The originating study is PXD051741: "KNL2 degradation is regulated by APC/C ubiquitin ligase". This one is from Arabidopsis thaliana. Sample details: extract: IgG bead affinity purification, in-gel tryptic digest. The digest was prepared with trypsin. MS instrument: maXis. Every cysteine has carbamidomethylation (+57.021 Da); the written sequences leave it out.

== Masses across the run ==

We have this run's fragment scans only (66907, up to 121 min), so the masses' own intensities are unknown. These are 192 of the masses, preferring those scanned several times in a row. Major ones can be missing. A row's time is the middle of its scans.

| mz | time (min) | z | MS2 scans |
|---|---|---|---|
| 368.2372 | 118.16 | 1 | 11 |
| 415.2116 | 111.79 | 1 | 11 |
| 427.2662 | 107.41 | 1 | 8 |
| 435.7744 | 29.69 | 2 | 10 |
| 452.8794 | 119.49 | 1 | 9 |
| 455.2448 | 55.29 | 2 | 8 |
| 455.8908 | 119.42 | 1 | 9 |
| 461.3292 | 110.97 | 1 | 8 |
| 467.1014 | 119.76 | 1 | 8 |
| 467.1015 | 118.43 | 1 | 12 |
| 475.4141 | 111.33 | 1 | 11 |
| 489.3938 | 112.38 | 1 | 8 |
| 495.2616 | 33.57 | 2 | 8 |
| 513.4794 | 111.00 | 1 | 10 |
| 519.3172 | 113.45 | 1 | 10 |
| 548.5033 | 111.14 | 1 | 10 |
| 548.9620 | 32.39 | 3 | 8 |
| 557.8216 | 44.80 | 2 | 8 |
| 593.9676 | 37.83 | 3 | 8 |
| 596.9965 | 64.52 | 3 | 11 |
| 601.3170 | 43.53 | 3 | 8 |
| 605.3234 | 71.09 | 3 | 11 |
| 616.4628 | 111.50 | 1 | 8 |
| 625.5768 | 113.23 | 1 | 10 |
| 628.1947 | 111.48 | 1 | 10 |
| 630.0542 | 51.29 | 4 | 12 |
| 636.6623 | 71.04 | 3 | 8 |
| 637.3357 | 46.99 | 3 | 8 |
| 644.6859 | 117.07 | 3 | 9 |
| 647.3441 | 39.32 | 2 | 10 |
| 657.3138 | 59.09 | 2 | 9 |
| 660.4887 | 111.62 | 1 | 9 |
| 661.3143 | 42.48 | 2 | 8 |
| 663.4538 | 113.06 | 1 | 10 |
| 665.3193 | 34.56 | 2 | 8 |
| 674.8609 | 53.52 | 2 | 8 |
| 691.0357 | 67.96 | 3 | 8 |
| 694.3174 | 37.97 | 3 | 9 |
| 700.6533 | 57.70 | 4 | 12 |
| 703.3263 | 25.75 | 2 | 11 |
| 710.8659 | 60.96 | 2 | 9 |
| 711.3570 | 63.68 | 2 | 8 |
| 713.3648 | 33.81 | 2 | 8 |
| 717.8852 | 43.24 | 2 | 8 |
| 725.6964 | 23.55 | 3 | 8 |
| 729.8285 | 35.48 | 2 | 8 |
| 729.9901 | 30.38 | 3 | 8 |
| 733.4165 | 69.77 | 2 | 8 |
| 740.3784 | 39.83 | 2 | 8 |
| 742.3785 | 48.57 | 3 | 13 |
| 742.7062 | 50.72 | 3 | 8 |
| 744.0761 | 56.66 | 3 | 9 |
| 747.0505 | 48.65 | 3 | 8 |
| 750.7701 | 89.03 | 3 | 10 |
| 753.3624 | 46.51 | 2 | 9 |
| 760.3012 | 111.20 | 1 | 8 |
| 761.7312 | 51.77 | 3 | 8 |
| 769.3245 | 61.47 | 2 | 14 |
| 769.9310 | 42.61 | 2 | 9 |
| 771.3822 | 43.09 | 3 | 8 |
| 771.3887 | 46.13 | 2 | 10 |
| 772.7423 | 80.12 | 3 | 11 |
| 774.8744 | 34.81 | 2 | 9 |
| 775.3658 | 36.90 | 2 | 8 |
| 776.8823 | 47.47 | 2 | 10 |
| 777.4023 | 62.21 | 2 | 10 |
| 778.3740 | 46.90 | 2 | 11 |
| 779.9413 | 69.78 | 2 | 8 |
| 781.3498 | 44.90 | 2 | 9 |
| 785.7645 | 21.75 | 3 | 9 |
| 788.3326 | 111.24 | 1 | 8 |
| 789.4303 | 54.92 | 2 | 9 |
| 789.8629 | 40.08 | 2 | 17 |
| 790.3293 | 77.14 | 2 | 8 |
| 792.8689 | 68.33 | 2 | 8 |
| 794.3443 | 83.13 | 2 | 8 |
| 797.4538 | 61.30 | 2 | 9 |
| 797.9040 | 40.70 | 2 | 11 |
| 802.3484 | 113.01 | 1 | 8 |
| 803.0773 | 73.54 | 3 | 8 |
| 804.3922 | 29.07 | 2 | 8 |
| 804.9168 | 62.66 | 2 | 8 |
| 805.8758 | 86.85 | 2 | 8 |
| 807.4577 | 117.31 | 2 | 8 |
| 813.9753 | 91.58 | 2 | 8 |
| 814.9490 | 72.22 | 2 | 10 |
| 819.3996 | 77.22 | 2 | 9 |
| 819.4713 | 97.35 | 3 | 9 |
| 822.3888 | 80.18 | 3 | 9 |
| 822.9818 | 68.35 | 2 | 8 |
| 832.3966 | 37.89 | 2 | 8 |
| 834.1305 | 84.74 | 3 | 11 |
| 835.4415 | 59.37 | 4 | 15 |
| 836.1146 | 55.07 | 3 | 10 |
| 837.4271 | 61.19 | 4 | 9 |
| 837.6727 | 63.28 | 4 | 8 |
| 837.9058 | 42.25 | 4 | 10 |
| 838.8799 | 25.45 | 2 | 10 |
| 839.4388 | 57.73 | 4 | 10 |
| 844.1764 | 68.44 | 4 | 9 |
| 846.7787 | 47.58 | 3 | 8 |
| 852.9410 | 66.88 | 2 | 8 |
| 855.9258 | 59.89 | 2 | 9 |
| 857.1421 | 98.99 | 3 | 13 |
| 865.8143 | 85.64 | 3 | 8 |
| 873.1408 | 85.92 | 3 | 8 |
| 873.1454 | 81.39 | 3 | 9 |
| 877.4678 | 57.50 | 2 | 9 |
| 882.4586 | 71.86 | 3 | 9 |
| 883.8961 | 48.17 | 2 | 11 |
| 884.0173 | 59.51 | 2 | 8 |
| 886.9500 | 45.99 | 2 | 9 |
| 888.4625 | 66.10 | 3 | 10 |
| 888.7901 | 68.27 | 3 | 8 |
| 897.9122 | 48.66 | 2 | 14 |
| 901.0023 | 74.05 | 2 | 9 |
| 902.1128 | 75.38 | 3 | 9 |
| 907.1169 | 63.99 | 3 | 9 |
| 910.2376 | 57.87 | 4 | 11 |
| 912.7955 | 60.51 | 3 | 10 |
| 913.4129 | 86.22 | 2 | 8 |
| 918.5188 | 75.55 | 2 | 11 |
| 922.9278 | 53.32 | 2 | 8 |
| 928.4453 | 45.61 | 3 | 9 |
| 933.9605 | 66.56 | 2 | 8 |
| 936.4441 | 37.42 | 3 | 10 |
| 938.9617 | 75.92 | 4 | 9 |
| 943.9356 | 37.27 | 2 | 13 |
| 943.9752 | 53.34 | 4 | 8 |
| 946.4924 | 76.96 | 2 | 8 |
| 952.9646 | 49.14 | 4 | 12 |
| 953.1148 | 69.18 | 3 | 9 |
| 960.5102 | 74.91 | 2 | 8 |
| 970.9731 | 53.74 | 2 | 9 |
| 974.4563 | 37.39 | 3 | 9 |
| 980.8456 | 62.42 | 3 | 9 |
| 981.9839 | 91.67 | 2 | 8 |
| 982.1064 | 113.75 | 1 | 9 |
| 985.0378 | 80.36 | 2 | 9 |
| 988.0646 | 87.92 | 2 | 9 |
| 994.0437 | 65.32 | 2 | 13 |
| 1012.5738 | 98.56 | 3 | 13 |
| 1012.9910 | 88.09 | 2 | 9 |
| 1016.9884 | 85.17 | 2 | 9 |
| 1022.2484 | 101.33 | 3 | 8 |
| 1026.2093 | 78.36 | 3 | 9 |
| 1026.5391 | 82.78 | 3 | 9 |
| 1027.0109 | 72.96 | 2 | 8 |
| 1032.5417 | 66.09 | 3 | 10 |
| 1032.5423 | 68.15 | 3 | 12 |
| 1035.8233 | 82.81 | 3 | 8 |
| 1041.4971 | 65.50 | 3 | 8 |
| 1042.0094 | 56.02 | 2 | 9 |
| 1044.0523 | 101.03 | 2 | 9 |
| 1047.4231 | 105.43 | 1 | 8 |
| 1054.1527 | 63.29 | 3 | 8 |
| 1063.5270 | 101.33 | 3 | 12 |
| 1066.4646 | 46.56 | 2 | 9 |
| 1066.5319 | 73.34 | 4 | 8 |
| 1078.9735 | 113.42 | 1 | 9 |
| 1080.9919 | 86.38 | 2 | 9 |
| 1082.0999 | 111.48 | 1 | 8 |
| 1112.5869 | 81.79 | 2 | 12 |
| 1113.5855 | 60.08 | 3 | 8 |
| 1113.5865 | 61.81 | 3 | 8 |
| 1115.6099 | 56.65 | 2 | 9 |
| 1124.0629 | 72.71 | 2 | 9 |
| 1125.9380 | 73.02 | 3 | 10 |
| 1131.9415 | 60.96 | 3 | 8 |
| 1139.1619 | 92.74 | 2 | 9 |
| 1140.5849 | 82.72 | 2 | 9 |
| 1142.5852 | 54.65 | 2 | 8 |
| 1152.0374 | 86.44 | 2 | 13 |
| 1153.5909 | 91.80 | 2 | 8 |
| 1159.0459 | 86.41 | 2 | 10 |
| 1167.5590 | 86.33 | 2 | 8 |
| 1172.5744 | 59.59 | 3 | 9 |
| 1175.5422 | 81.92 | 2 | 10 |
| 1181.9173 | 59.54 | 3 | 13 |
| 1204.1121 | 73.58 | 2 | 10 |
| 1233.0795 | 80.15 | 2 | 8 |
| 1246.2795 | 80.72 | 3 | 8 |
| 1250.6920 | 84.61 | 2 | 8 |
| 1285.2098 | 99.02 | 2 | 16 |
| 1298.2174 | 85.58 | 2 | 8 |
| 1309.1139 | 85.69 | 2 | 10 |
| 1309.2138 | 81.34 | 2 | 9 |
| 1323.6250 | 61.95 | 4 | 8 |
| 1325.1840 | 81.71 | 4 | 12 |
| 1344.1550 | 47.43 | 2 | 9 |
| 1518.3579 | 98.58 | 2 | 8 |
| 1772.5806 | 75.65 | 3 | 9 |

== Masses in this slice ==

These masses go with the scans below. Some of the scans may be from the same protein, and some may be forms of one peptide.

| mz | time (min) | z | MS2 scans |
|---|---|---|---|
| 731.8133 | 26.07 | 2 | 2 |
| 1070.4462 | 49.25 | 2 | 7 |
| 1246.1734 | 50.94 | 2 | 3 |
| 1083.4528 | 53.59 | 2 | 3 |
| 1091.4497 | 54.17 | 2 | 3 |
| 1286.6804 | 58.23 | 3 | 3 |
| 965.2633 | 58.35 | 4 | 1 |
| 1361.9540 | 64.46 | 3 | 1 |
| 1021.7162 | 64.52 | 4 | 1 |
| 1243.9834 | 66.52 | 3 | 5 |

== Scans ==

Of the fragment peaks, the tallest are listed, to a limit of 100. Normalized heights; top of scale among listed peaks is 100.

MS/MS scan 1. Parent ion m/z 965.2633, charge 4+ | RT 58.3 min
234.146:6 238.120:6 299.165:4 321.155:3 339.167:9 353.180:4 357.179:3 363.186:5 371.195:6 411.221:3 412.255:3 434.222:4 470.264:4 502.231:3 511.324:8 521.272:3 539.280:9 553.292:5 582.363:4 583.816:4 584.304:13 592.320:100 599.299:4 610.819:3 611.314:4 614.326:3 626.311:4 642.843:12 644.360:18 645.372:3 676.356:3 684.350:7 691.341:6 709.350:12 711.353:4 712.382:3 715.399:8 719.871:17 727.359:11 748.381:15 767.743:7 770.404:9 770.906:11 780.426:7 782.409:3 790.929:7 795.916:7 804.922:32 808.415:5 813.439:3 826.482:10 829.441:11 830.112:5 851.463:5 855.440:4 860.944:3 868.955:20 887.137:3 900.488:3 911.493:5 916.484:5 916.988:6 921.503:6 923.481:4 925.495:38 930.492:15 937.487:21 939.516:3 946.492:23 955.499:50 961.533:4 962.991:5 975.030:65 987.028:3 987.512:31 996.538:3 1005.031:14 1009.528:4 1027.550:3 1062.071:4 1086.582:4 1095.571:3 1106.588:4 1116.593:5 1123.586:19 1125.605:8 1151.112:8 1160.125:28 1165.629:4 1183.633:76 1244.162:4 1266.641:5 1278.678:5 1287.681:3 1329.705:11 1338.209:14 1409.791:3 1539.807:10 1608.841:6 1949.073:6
Labelled peaks: [(234.146, "y2 +SK"), (363.186, "y3 +E"), (434.222, "y4 +A"), (644.360, "y6 +PL"), (715.399, "y7 +A"), (829.441, "y8 +N"), (930.492, "y9 +T"), (987.512, "y10 +G"), (1086.582, "y11 +V"), (1183.633, "y12 +P"), (592.320, "y12^2+"), (642.843, "y13^2+ +T"), (1539.807, "y16 +PAS"), (770.404, "y16^2+"), (955.499, "y20^2+"), (1005.031, "y21^2+ +V"), (1125.605, "y23^2+ +QL"), (584.304, "b6"), (780.426, "b8 +PV"), (851.463, "b9 +A"), (1009.528, "b11 +AS"), (1123.586, "b12 +N"), (610.819, "b13^2+ +P"), (684.350, "b14^2+ +F"), (719.871, "b15^2+ +A"), (748.381, "b16^2+ +G"), (1608.841, "b17 +I"), (804.922, "b17^2+"), (868.955, "b18^2+ +Q"), (925.495, "b19^2+ +L"), (975.030, "b20^2+ +V"), (1160.125, "b24^2+"), (1244.162, "b26^2+ +PA"), (1287.681, "b27^2+ +S"), (1338.209, "b28^2+ +T"), (1165.629, "y12-H2O"), (946.492, "y20-H2O^2+"), (1116.593, "y23-H2O^2+"), (553.292, "b12-H2O^2+"), (711.353, "b15-NH3^2+"), (795.916, "b17-H2O^2+"), (916.484, "b19-H2O^2+"), (916.988, "b19-NH3^2+"), (1151.112, "b24-H2O^2+"), (1278.678, "b27-H2O^2+"), (1329.705, "b28-NH3^2+"), (357.179, "int PAST"), (371.195, "int PTTA"), (412.255, "int GIQL"), (539.280, "int PTTAPA"), (614.326, "int PFAGIQ"), (770.906, "y16^2+ iso1")]
Proposed peptide: KEPSAAPVAASNPFAGIQLVPTTAPASTPVGTNAPLAESK
Reliability: secure, 99%
Source protein: Nuclear pore complex protein NUP50A (NUP50A, Q9C829)

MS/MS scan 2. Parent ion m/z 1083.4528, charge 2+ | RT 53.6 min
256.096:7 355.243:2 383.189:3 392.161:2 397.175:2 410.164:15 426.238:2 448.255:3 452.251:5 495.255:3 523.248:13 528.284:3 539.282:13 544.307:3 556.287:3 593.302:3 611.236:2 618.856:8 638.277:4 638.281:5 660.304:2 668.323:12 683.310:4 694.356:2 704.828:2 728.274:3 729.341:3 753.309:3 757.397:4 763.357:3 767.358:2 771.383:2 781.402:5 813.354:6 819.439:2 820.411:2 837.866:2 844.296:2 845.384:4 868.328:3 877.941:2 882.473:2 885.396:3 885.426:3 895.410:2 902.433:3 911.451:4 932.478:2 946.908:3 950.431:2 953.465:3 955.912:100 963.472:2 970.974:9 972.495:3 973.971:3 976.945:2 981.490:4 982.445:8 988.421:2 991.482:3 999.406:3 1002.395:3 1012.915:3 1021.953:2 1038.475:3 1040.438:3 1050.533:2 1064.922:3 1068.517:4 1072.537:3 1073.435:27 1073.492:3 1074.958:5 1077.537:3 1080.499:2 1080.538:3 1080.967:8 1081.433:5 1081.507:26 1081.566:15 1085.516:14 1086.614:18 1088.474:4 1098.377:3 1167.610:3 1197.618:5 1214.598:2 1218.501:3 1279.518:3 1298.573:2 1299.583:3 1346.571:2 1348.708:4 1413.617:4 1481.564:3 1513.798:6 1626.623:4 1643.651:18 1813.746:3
Labelled peaks: [(452.251, "y4"), (539.282, "y5 +S"), (668.323, "y6 +E"), (781.402, "y7 +L"), (981.490, "y9 +AE"), (1068.517, "y10 +S"), (1298.573, "y12 +DD"), (1413.617, "y13 +D"), (1643.651, "y15 +DD"), (1813.746, "y17 +GL"), (955.912, "y18^2+ +P"), (1012.915, "y19^2+ +N"), (256.096, "b2 +[Delta:H(2)C(2)]-DN"), (410.164, "b4 +PG"), (523.248, "b5 +L"), (638.277, "b6 +D"), (753.309, "b7 +D"), (868.328, "b8 +D"), (1098.377, "b10 +DD"), (963.472, "y9-H2O"), (1626.623, "y15-NH3"), (946.908, "y18-H2O^2+"), (392.161, "b4-H2O"), (1481.564, "b14-NH3"), (495.255, "a5"), (1074.958, "precursor-NH3^2+"), (383.189, "int PGLD"), (1299.583, "y12 iso1")]
Proposed peptide: [Delta:H(2)C(2)]-DNPGLDDDDDSAELESGTFK
Reliability: probable, 90%
Source protein: Nuclear pore complex protein NUP50A (NUP50A, Q9C829)

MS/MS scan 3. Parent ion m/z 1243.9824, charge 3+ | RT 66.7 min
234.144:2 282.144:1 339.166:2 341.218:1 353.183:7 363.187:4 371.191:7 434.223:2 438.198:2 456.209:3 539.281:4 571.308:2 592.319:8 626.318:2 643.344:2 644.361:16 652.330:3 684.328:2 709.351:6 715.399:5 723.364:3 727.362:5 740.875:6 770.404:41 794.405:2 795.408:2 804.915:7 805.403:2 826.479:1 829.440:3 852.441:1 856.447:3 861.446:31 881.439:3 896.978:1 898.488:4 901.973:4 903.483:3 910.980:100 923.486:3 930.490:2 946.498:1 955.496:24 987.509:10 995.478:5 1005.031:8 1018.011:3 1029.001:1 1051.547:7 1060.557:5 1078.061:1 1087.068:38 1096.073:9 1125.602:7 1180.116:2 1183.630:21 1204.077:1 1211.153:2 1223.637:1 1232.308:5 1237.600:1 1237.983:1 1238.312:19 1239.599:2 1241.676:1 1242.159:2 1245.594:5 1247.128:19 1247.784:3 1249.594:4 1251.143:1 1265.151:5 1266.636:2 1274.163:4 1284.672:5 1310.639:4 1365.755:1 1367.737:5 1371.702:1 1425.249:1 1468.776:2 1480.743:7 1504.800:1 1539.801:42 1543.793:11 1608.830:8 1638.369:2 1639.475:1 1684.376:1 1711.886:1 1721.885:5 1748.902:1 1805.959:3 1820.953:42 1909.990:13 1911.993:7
Labelled peaks: [(234.144, "y2 +SK"), (363.187, "y3 +E"), (434.223, "y4 +A"), (644.361, "y6 +PL"), (715.399, "y7 +A"), (829.440, "y8 +N"), (930.490, "y9 +T"), (987.509, "y10 +G"), (1183.630, "y12 +PV"), (592.319, "y12^2+"), (1284.672, "y13 +T"), (1371.702, "y14 +S"), (1539.801, "y16 +PA"), (770.404, "y16^2+"), (1711.886, "y18 +TA"), (856.447, "y18^2+"), (1909.990, "y20 +PT"), (955.496, "y20^2+"), (1005.031, "y21^2+ +V"), (1125.602, "y23^2+ +QL"), (1425.249, "y29^2+"), (1468.776, "y30^2+ +S"), (456.209, "b5"), (652.330, "b7 +PV"), (723.364, "b8 +A"), (794.405, "b9 +A"), (881.439, "b10 +S"), (995.478, "b11 +N"), (1239.599, "b13 +PF"), (1310.639, "b14 +A"), (1480.743, "b16 +GI"), (1721.885, "b18 +QL"), (1820.953, "b19 +V"), (946.498, "y20-H2O^2+"), (438.198, "b5-H2O"), (1237.983, "precursor-H2O^3+"), (1238.312, "precursor-NH3^3+"), (341.218, "int QLV"), (371.191, "int PTTA"), (539.281, "int PTTAPA")]
Proposed peptide: PESAAPVAASNPFAGIQLVPTTAPASTPVGTNAPLAESK
Reliability: uncertain, 60%
Close rivals: EPSAAPVAASNPFAGIQLVPTTAPASTPVGTNAPLAESK (outside chance, 15%)
These differ by one swap of neighbours.

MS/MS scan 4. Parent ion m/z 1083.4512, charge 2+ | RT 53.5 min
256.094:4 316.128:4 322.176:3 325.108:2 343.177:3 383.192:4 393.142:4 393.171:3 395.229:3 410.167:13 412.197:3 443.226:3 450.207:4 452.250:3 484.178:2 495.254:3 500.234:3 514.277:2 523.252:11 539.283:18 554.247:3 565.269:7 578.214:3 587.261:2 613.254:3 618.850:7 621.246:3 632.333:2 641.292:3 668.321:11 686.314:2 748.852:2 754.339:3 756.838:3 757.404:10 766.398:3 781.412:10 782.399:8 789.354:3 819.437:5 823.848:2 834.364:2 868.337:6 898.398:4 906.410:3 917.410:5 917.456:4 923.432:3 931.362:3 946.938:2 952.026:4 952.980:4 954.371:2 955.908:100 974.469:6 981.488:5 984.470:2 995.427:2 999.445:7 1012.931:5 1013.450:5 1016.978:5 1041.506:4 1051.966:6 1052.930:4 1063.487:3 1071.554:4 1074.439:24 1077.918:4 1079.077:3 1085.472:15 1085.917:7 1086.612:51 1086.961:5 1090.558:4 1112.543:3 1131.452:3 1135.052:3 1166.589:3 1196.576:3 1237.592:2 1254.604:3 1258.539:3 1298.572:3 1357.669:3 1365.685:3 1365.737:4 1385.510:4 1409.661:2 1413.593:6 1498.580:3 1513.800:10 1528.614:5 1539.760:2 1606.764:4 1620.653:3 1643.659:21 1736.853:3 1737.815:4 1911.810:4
Same precursor as scan 2 and at about the same time. Recurring here: that scan's y6, y7, y9, y12, y13, y15, y18^2+ and y19^2+.
Labelled peaks: [(395.229, "y3 +TFK"), (452.250, "y4 +G"), (539.283, "y5 +S"), (668.321, "y6 +E"), (781.412, "y7 +L"), (981.488, "y9 +AE"), (1298.572, "y12 +DDS"), (1413.593, "y13 +D"), (1528.614, "y14 +D"), (1643.659, "y15 +D"), (955.908, "y18^2+ +PGL"), (1012.931, "y19^2+ +N"), (256.094, "b2 +[Delta:H(2)C(2)]-DN"), (410.167, "b4 +PG"), (523.252, "b5 +L"), (868.337, "b8 +DDD"), (1385.510, "b13"), (1498.580, "b14 +L"), (393.142, "b4-NH3"), (621.246, "b6-NH3"), (495.254, "a5"), (1074.439, "precursor-H2O^2+"), (383.192, "int PGLD")]
Proposed peptide: [Delta:H(2)C(2)]-DNPGLDDDDDSAELESGTFK
Reliability: probable, 85%
Source protein: Nuclear pore complex protein NUP50A (NUP50A, Q9C829)

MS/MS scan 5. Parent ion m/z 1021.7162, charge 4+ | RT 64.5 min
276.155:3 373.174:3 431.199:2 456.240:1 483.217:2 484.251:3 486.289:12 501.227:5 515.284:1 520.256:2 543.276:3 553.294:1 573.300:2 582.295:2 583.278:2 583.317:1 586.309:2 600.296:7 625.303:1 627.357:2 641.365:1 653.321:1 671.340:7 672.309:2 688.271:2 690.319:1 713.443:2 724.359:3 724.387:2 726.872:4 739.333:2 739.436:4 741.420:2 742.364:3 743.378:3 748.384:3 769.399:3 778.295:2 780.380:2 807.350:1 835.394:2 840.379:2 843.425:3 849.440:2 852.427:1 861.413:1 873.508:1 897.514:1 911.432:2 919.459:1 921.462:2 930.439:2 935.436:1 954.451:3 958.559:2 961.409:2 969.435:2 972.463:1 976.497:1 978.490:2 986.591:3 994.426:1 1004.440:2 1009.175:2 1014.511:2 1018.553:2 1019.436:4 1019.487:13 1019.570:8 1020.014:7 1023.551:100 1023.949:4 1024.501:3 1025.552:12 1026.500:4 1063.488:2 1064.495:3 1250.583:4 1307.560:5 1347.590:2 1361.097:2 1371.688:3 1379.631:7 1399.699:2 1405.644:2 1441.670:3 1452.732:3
Labelled peaks: [(276.155, "y2 +EK"), (486.289, "y4 +PL"), (748.384, "y6 +DF"), (849.440, "y7 +T"), (1250.583, "y11"), (1379.631, "y12 +E"), (690.319, "y12^2+"), (969.435, "y17^2+"), (1307.560, "y23^2+"), (373.174, "b4"), (501.227, "b5 +Q"), (600.296, "b6 +V"), (671.340, "b7 +A"), (742.364, "b8 +A"), (843.425, "b9 +T"), (972.463, "b10 +E"), (1371.688, "b14"), (483.217, "b5-H2O"), (582.295, "b6-H2O"), (583.278, "b6-NH3"), (653.321, "b7-H2O"), (724.359, "b8-H2O"), (954.451, "b10-H2O"), (1452.732, "b15-H2O")]
Proposed peptide: SADVQVAATEVAQTVSCDTNVCNNAVEGTDQTDFPLEK
Reliability: probable, 90%
Source protein: a variant or close relative of Nuclear pore complex protein NUP50A (NUP50A, Q9C829)

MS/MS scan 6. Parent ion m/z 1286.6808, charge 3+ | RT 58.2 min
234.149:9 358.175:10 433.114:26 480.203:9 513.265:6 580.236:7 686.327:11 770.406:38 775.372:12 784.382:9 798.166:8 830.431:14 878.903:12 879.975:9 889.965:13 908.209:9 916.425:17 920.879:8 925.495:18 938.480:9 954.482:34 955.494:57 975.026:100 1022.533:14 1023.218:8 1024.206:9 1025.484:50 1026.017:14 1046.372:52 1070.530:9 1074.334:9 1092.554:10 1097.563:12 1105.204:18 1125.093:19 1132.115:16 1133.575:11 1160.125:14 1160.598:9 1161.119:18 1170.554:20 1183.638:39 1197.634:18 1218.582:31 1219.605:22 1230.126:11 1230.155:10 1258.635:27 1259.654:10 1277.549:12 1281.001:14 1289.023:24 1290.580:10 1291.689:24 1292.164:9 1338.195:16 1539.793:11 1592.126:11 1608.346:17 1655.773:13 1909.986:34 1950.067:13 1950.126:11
The same neutral mass as scan 1, at another charge and at about the same time. Recurring here: that scan's b20^2+, b24^2+, b28^2+, y2, y12, y16, y16^2+ and y20^2+.
Labelled peaks: [(234.149, "y2 +SK"), (1183.638, "y12"), (1539.793, "y16"), (770.406, "y16^2+"), (1909.986, "y20"), (955.494, "y20^2+"), (513.265, "b5"), (925.495, "b19^2+"), (975.026, "b20^2+ +V"), (1160.125, "b24^2+"), (1338.195, "b28^2+"), (1281.001, "precursor-NH3^3+")]
Proposed peptide: KEPSAAPVAASNPFAGIQLVPTTAPASTPVGTNAPLAESK
Reliability: uncertain, 60%
Source protein: Nuclear pore complex protein NUP50A (NUP50A, Q9C829), if the peptide is right

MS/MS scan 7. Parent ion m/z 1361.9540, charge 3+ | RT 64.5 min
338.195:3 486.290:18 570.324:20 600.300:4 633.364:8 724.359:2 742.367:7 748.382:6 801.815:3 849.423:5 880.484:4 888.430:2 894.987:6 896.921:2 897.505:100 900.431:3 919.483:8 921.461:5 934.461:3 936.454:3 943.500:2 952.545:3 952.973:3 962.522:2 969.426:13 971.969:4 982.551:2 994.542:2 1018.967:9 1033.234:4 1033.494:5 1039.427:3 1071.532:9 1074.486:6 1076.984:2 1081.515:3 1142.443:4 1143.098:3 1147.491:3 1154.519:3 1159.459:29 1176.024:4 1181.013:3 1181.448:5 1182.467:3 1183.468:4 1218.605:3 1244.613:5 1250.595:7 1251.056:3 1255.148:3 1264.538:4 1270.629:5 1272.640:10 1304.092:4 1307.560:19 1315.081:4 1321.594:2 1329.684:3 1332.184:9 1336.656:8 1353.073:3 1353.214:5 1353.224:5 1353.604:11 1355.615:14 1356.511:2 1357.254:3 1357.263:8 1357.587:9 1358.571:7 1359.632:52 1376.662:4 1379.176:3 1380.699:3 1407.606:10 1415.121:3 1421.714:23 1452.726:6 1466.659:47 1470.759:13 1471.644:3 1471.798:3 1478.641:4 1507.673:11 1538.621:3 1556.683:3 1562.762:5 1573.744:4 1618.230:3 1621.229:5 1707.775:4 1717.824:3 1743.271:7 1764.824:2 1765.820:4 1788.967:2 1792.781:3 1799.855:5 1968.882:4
Same neutral mass as scan 5, at another charge and at about the same time. The peaks in common include scan 5's b6, b8, y4, y6, y7, y11, y17^2+ and y23^2+.
Labelled peaks: [(486.290, "y4"), (633.364, "y5 +F"), (748.382, "y6 +D"), (849.423, "y7 +T"), (1250.595, "y11"), (969.426, "y17^2+"), (1018.967, "y18^2+ +V"), (1307.560, "y23^2+"), (1407.606, "y25^2+ +TV"), (1471.644, "y26^2+ +Q"), (1556.683, "y28^2+ +VA"), (1621.229, "y29^2+ +E"), (600.300, "b6"), (742.367, "b8 +AA"), (1071.532, "b11 +TEV"), (1270.629, "b13 +AQ"), (1470.759, "b15 +TV"), (1717.824, "b17 +SC"), (724.359, "b8-H2O"), (1452.726, "b15-H2O")]
Proposed peptide: SADVQVAATEVAQTVSCDTNVCNNAVEGTDQTDFPLEK
Reliability: probable, 90%
Source protein: a variant or close relative of Nuclear pore complex protein NUP50A (NUP50A, Q9C829)

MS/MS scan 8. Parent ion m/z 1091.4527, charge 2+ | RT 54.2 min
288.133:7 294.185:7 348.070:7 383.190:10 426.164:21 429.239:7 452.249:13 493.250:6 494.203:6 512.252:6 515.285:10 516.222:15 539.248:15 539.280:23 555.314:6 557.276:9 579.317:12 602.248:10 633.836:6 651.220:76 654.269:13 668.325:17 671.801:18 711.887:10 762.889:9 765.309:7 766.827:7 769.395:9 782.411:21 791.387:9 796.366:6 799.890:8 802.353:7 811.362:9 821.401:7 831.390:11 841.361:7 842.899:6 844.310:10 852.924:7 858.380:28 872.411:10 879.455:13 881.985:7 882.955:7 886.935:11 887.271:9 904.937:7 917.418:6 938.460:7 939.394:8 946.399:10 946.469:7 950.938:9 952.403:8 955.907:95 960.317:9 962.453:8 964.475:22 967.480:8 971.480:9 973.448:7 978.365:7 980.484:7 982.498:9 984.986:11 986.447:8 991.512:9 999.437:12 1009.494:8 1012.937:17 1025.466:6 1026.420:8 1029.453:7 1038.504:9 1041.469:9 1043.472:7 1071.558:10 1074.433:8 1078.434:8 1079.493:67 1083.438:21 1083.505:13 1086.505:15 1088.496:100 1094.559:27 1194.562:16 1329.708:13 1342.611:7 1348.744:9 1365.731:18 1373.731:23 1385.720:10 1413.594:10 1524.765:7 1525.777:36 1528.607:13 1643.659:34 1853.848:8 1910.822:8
Compared with scan 2, the neutral mass is about 16.00 Da heavier. Shared peaks include that scan's y4, y5, y6, y13, y15, y18^2+ and y19^2+. Moved by the same mass: scan 2's b4 to 426.164, b5 to 539.248, b6 to 654.269.
Labelled peaks: [(294.185, "y2 +FK"), (452.249, "y4 +GT"), (539.280, "y5 +S"), (668.325, "y6 +E"), (1413.594, "y13"), (1528.607, "y14 +D"), (1643.659, "y15 +D"), (1910.822, "y18 +PGL"), (955.907, "y18^2+"), (1012.937, "y19^2+ +N"), (426.164, "b4"), (539.248, "b5 +L"), (654.269, "b6 +D"), (964.475, "y9-NH3"), (383.190, "int PGLD")]
Proposed peptide: [Acetyl]-DNPGLDDDDDSAELESGTFK
Reliability: probable, 85%
Source protein: Nuclear pore complex protein NUP50A (NUP50A, Q9C829)

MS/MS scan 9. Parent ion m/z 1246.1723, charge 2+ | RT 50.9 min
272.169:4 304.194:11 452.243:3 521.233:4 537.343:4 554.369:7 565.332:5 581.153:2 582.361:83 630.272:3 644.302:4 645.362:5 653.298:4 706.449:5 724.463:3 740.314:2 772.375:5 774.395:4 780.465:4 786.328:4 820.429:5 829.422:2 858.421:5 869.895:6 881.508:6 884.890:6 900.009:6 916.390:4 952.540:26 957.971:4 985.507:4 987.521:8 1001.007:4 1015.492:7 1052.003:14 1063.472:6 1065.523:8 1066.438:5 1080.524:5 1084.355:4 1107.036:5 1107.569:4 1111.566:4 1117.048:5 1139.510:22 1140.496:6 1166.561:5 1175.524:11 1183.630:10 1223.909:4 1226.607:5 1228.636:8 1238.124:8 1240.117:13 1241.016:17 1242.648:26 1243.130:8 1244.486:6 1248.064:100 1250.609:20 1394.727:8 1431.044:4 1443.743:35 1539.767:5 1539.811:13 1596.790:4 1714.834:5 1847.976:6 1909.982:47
Labelled peaks: [(987.521, "y10"), (1183.630, "y12 +PV"), (1539.811, "y16"), (1909.982, "y20"), (582.361, "b6"), (780.465, "b8 +PT"), (881.508, "b9 +T"), (952.540, "b10 +A"), (1847.976, "b20"), (565.332, "b6-NH3"), (554.369, "a6")]
Proposed peptide: AGIQLVPTTAPASTPVGTNAPLAESK
Reliability: outside chance, 30%
Source protein: Nuclear pore complex protein NUP50A (NUP50A, Q9C829), if the peptide is right

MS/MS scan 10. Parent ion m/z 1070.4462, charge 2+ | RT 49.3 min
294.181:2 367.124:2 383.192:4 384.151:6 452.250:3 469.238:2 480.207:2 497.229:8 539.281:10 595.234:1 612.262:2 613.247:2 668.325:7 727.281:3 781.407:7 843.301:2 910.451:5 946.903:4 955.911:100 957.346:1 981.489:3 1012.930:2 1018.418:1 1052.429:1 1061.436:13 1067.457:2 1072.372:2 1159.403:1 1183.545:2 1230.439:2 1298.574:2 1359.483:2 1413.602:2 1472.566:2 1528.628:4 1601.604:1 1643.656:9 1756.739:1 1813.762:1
Against scan 4, the neutral mass is about 26.01 Da lighter. Shared peaks include scan 4's y7, y9, y12, y13, y14, y15, y18^2+ and y19^2+. Moved by the same mass: that scan's b4 to 384.151, b13 to 1359.483, b14 to 1472.566.
Labelled peaks: [(294.181, "y2 +FK"), (452.250, "y4 +GT"), (539.281, "y5 +S"), (668.325, "y6 +E"), (781.407, "y7 +L"), (910.451, "y8 +E"), (981.489, "y9 +A"), (1183.545, "y11 +DS"), (1298.574, "y12 +D"), (1413.602, "y13 +D"), (1528.628, "y14 +D"), (1643.656, "y15 +D"), (1756.739, "y16 +L"), (1813.762, "y17 +G"), (955.911, "y18^2+ +P"), (1012.930, "y19^2+ +N"), (384.151, "b4"), (612.262, "b6 +LD"), (957.346, "b9 +DDD"), (1072.372, "b10 +D"), (1159.403, "b11 +S"), (1230.439, "b12 +A"), (1359.483, "b13 +E"), (1472.566, "b14 +L"), (1601.604, "b15 +E"), (946.903, "y18-H2O^2+"), (367.124, "b4-NH3"), (480.207, "b5-NH3"), (595.234, "b6-NH3"), (1061.436, "precursor-H2O^2+"), (383.192, "int PGLD"), (613.247, "int PGLDDD")]
Proposed peptide: DNPGLDDDDDSAELESGTFK
Reliability: secure, 99%
Source protein: Nuclear pore complex protein NUP50A (NUP50A, Q9C829)

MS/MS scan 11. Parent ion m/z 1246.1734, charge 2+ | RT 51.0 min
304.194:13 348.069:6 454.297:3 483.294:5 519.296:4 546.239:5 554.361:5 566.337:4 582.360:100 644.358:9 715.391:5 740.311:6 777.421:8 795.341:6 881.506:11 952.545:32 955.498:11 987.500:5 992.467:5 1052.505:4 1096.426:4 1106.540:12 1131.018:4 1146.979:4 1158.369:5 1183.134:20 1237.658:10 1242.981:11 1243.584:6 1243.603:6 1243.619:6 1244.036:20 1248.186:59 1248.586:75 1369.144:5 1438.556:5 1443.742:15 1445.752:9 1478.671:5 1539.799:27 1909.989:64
Against scan 1, this peptide measures about 1366.69 Da lighter. The peaks in common include scan 1's y6, y7, y10, y16 and y20^2+.
Labelled peaks: [(644.358, "y6"), (715.391, "y7 +A"), (987.500, "y10 +GTN"), (1539.799, "y16"), (1909.989, "y20"), (955.498, "y20^2+"), (483.294, "b5"), (582.360, "b6 +V"), (881.506, "b9 +PTT"), (952.545, "b10 +A"), (554.361, "a6"), (1237.658, "precursor-NH3^2+")]
Proposed peptide: AGIQLVPTTAPASTPVGTNAPLAESK
Reliability: probable, 90%
Source protein: Nuclear pore complex protein NUP50A (NUP50A, Q9C829)

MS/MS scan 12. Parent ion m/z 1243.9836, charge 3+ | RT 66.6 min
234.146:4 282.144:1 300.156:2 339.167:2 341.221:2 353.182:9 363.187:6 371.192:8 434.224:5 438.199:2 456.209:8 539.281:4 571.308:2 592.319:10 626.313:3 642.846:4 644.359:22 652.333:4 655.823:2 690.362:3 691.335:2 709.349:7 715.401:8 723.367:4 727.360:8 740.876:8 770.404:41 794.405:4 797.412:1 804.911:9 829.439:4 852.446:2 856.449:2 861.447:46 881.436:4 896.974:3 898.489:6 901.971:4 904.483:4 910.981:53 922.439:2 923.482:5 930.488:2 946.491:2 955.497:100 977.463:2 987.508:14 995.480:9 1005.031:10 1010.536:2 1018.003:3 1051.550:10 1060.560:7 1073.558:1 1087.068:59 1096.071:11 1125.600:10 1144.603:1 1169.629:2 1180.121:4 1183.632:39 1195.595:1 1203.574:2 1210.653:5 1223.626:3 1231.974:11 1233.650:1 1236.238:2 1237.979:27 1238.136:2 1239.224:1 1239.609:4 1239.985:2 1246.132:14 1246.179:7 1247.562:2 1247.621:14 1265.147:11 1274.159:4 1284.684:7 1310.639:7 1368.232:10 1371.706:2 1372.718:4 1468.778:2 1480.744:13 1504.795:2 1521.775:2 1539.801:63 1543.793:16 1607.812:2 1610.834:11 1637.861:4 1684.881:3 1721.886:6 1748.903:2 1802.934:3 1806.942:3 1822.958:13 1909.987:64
Relative to scan 1, the neutral mass is about 128.10 Da lighter. Recurring here: scan 1's y12, y12^2+, y13^2+, y16, y16^2+, y20^2+, y21^2+ and y23^2+. Moved by the same mass: scan 1's b6 to 456.209 (b5 here), b8 to 652.333 (b7 here), b9 to 723.367 (b8 here), b11 to 881.436 (b10 here), b12 to 995.480 (b11 here).
Labelled peaks: [(234.146, "y2 +SK"), (363.187, "y3 +E"), (434.224, "y4 +A"), (644.359, "y6 +PL"), (715.401, "y7 +A"), (829.439, "y8 +N"), (930.488, "y9 +T"), (987.508, "y10 +G"), (1183.632, "y12 +PV"), (592.319, "y12^2+"), (1284.684, "y13 +T"), (642.846, "y13^2+"), (1371.706, "y14 +S"), (1539.801, "y16 +PA"), (770.404, "y16^2+"), (1610.834, "y17 +A"), (856.449, "y18^2+ +T"), (1909.987, "y20 +PT"), (955.497, "y20^2+"), (1005.031, "y21^2+ +V"), (1125.600, "y23^2+ +QL"), (1210.653, "y25^2+ +GI"), (1246.179, "y26^2+ +A"), (1368.232, "y28^2+ +PF"), (1468.778, "y30^2+ +SN"), (1637.861, "y34^2+"), (456.209, "b5"), (652.333, "b7 +PV"), (723.367, "b8 +A"), (794.405, "b9 +A"), (881.436, "b10 +S"), (995.480, "b11 +N"), (1239.609, "b13 +PF"), (1310.639, "b14 +A"), (1480.744, "b16 +GI"), (1721.886, "b18 +QL"), (1521.775, "y16-H2O"), (797.412, "y17-NH3^2+"), (946.491, "y20-H2O^2+"), (438.199, "b5-H2O"), (977.463, "b11-H2O"), (1802.934, "b19-H2O"), (1237.979, "precursor-H2O^3+"), (282.144, "int PTT-H2O"), (300.156, "int PTT"), (341.221, "int QLV"), (371.192, "int PTTA"), (539.281, "int PTTAPA")]
Proposed peptide: EPSAAPVAASNPFAGIQLVPTTAPASTPVGTNAPLAESK
Reliability: favoured, 75%
Close rivals: PESAAPVAASNPFAGIQLVPTTAPASTPVGTNAPLAESK (outside chance, 20%)
These differ by one swap of neighbours.
Source protein: Nuclear pore complex protein NUP50A (NUP50A, Q9C829), if the peptide is right

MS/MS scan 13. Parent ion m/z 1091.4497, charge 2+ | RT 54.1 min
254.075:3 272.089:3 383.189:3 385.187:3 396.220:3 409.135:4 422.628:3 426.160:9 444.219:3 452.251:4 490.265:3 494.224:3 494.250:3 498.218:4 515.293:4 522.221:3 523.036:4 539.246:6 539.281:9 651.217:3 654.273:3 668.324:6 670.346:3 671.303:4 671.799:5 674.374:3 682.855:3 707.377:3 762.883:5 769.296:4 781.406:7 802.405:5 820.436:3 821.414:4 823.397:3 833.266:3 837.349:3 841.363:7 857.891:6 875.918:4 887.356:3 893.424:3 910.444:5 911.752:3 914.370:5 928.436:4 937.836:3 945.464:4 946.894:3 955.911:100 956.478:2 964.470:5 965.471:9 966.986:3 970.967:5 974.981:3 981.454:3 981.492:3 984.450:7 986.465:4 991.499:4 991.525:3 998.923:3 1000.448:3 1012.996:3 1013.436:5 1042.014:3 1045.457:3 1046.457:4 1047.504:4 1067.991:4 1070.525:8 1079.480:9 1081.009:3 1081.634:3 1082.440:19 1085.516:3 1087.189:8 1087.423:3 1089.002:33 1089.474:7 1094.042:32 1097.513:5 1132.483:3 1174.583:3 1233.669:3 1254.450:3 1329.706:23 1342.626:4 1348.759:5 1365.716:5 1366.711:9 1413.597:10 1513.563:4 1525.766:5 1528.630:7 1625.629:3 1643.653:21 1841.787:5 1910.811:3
Same precursor as scan 8 and at about the same time. The peaks in common include scan 8's y4, y5, y6, y13, y14, y15, y18 and y18^2+.
Labelled peaks: [(452.251, "y4"), (539.281, "y5 +S"), (668.324, "y6 +E"), (781.406, "y7 +L"), (910.444, "y8 +E"), (981.492, "y9 +A"), (1413.597, "y13"), (1528.630, "y14 +D"), (1643.653, "y15 +D"), (1910.811, "y18 +PGL"), (955.911, "y18^2+"), (272.089, "b2 +[Acetyl]-DN"), (426.160, "b4 +PG"), (539.246, "b5 +L"), (654.273, "b6 +D"), (769.296, "b7 +D"), (893.424, "y8-NH3"), (964.470, "y9-NH3"), (946.894, "y18-H2O^2+"), (254.075, "b2-H2O"), (409.135, "b4-NH3"), (522.221, "b5-NH3"), (1254.450, "b12-H2O"), (1082.440, "precursor-H2O^2+"), (383.189, "int PGLD"), (498.218, "int PGLDD")]
Proposed peptide: [Acetyl]-DNPGLDDDDDSAELESGTFK
Reliability: favoured, 75%
Source protein: Nuclear pore complex protein NUP50A (NUP50A, Q9C829), if the peptide is right

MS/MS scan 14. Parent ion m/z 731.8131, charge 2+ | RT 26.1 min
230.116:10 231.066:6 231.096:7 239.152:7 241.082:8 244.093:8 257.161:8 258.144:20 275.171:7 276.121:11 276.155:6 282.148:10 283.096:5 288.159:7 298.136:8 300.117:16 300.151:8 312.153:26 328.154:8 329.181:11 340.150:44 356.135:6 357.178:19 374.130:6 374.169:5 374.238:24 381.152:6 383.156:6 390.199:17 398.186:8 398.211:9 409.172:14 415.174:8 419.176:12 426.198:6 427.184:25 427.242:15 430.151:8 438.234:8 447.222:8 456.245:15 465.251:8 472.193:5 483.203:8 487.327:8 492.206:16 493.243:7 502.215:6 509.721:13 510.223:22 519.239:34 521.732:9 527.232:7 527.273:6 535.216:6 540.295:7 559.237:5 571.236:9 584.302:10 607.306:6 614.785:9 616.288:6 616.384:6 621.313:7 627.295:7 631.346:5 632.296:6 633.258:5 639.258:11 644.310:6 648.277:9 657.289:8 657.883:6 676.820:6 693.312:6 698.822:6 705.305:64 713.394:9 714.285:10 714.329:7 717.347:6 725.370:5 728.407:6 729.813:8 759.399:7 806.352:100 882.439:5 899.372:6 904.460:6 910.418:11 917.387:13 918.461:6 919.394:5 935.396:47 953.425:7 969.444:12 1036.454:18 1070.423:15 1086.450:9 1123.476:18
Labelled peaks: [(276.155, "y2 +EK"), (390.199, "y3 +N"), (519.239, "y4 +E"), (648.277, "y5 +E"), (705.305, "y6 +G"), (806.352, "y7 +T"), (935.396, "y8 +E"), (1123.476, "y10 +ST"), (241.082, "b2 +[Gln->pyro-Glu]-QE"), (340.150, "b3 +V"), (427.184, "b4 +S"), (258.144, "y2-H2O"), (502.215, "y4-NH3"), (917.387, "y8-H2O"), (509.721, "y9-H2O^2+"), (409.172, "b4-H2O"), (510.223, "b5-H2O"), (639.258, "b6-H2O"), (312.153, "a3"), (231.096, "int TE"), (244.093, "int EN"), (419.176, "int STET")]
Proposed peptide: [Gln->pyro-Glu]-QEVSTETGEENEK
Reliability: secure, 99%
Source protein: Nuclear pore complex protein NUP50A (NUP50A, Q9C829)

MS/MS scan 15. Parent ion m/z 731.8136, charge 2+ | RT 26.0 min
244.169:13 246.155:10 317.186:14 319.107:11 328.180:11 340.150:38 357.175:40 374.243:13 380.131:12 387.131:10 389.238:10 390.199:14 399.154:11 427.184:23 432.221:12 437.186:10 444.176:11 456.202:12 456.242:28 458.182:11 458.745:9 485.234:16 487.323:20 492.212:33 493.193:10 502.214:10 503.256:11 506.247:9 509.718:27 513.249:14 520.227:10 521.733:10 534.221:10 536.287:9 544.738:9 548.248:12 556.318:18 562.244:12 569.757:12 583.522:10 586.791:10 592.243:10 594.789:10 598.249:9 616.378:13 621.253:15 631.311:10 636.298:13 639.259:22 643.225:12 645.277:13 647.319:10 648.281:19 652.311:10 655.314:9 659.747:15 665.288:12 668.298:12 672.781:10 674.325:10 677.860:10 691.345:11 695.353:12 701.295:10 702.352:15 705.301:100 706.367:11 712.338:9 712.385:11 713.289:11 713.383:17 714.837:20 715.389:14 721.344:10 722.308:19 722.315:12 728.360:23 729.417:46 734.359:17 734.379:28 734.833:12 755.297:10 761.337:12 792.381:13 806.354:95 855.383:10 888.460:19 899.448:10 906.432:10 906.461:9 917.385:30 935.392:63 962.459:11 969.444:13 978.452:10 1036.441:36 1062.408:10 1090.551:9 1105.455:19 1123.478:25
Same precursor as scan 14 and at about the same time. Recurring here: scan 14's b3, b4, y3, y5, y6, y7, y8 and y10.
Labelled peaks: [(390.199, "y3 +NEK"), (648.281, "y5 +EE"), (705.301, "y6 +G"), (806.354, "y7 +T"), (935.392, "y8 +E"), (1036.441, "y9 +T"), (1123.478, "y10 +S"), (562.244, "y10^2+"), (340.150, "b3 +[Gln->pyro-Glu]-QEV"), (427.184, "b4 +S"), (502.214, "y4-NH3"), (917.385, "y8-H2O"), (509.718, "y9-H2O^2+"), (1105.455, "y10-H2O"), (639.259, "b6-H2O")]
Proposed peptide: [Gln->pyro-Glu]-QEVSTETGEENEK
Reliability: secure, 99%
Source protein: Nuclear pore complex protein NUP50A (NUP50A, Q9C829)

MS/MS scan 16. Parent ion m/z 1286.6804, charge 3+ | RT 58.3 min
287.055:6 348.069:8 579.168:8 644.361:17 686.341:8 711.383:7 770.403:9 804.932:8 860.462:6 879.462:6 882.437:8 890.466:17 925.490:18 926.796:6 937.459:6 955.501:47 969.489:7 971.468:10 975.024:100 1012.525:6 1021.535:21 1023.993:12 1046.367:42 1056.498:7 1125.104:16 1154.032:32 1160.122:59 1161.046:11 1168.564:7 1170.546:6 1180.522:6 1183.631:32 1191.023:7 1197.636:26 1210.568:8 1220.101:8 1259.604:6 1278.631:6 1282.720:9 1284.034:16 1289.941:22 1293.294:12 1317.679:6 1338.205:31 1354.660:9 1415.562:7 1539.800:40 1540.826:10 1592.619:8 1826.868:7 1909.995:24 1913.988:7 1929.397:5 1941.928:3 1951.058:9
The same neutral mass as scan 1, in a different charge state and at about the same time. Shared peaks include scan 1's b20^2+, b24^2+, b28^2+, y6, y12, y16, y16^2+ and y20^2+.
Labelled peaks: [(644.361, "y6"), (1183.631, "y12"), (1539.800, "y16"), (770.403, "y16^2+"), (1909.995, "y20"), (955.501, "y20^2+"), (804.932, "b17^2+"), (925.490, "b19^2+ +QL"), (975.024, "b20^2+ +V"), (1160.122, "b24^2+"), (1338.205, "b28^2+"), (969.489, "y10-H2O")]
Proposed peptide: KEPSAAPVAASNPFAGIQLVPTTAPASTPVGTNAPLAESK
Reliability: uncertain, 60%
Source protein: Nuclear pore complex protein NUP50A (NUP50A, Q9C829), if the peptide is right

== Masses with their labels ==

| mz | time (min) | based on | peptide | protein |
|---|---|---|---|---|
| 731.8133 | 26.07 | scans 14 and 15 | [Gln->pyro-Glu]-QEVSTETGEENEK | NUP50A |
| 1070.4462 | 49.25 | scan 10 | DNPGLDDDDDSAELESGTFK | NUP50A |
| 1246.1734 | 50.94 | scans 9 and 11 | AGIQLVPTTAPASTPVGTNAPLAESK | NUP50A |
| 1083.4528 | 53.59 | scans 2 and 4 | [Delta:H(2)C(2)]-DNPGLDDDDDSAELESGTFK | NUP50A |
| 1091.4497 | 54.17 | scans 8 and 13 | [Acetyl]-DNPGLDDDDDSAELESGTFK | NUP50A |
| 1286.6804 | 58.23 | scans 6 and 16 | KEPSAAPVAASNPFAGIQLVPTTAPASTPVGTNAPLAESK (uncertain) | NUP50A, if the peptide is right |
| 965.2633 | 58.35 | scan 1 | KEPSAAPVAASNPFAGIQLVPTTAPASTPVGTNAPLAESK | NUP50A |
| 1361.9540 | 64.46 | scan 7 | SADVQVAATEVAQTVSCDTNVCNNAVEGTDQTDFPLEK | a variant or close relative of NUP50A |
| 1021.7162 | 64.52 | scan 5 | SADVQVAATEVAQTVSCDTNVCNNAVEGTDQTDFPLEK | a variant or close relative of NUP50A |
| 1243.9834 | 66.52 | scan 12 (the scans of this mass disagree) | EPSAAPVAASNPFAGIQLVPTTAPASTPVGTNAPLAESK (uncertain) | NUP50A, if the peptide is right |

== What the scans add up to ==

- Scans 1, 2, 4, 5, 7, 8, 10, 11, 14 and 15: 5 peptides of Nuclear pore complex protein NUP50A (NUP50A, Q9C829) or of its close relatives. Scans 6, 9, 12, 13 and 16 may belong here too.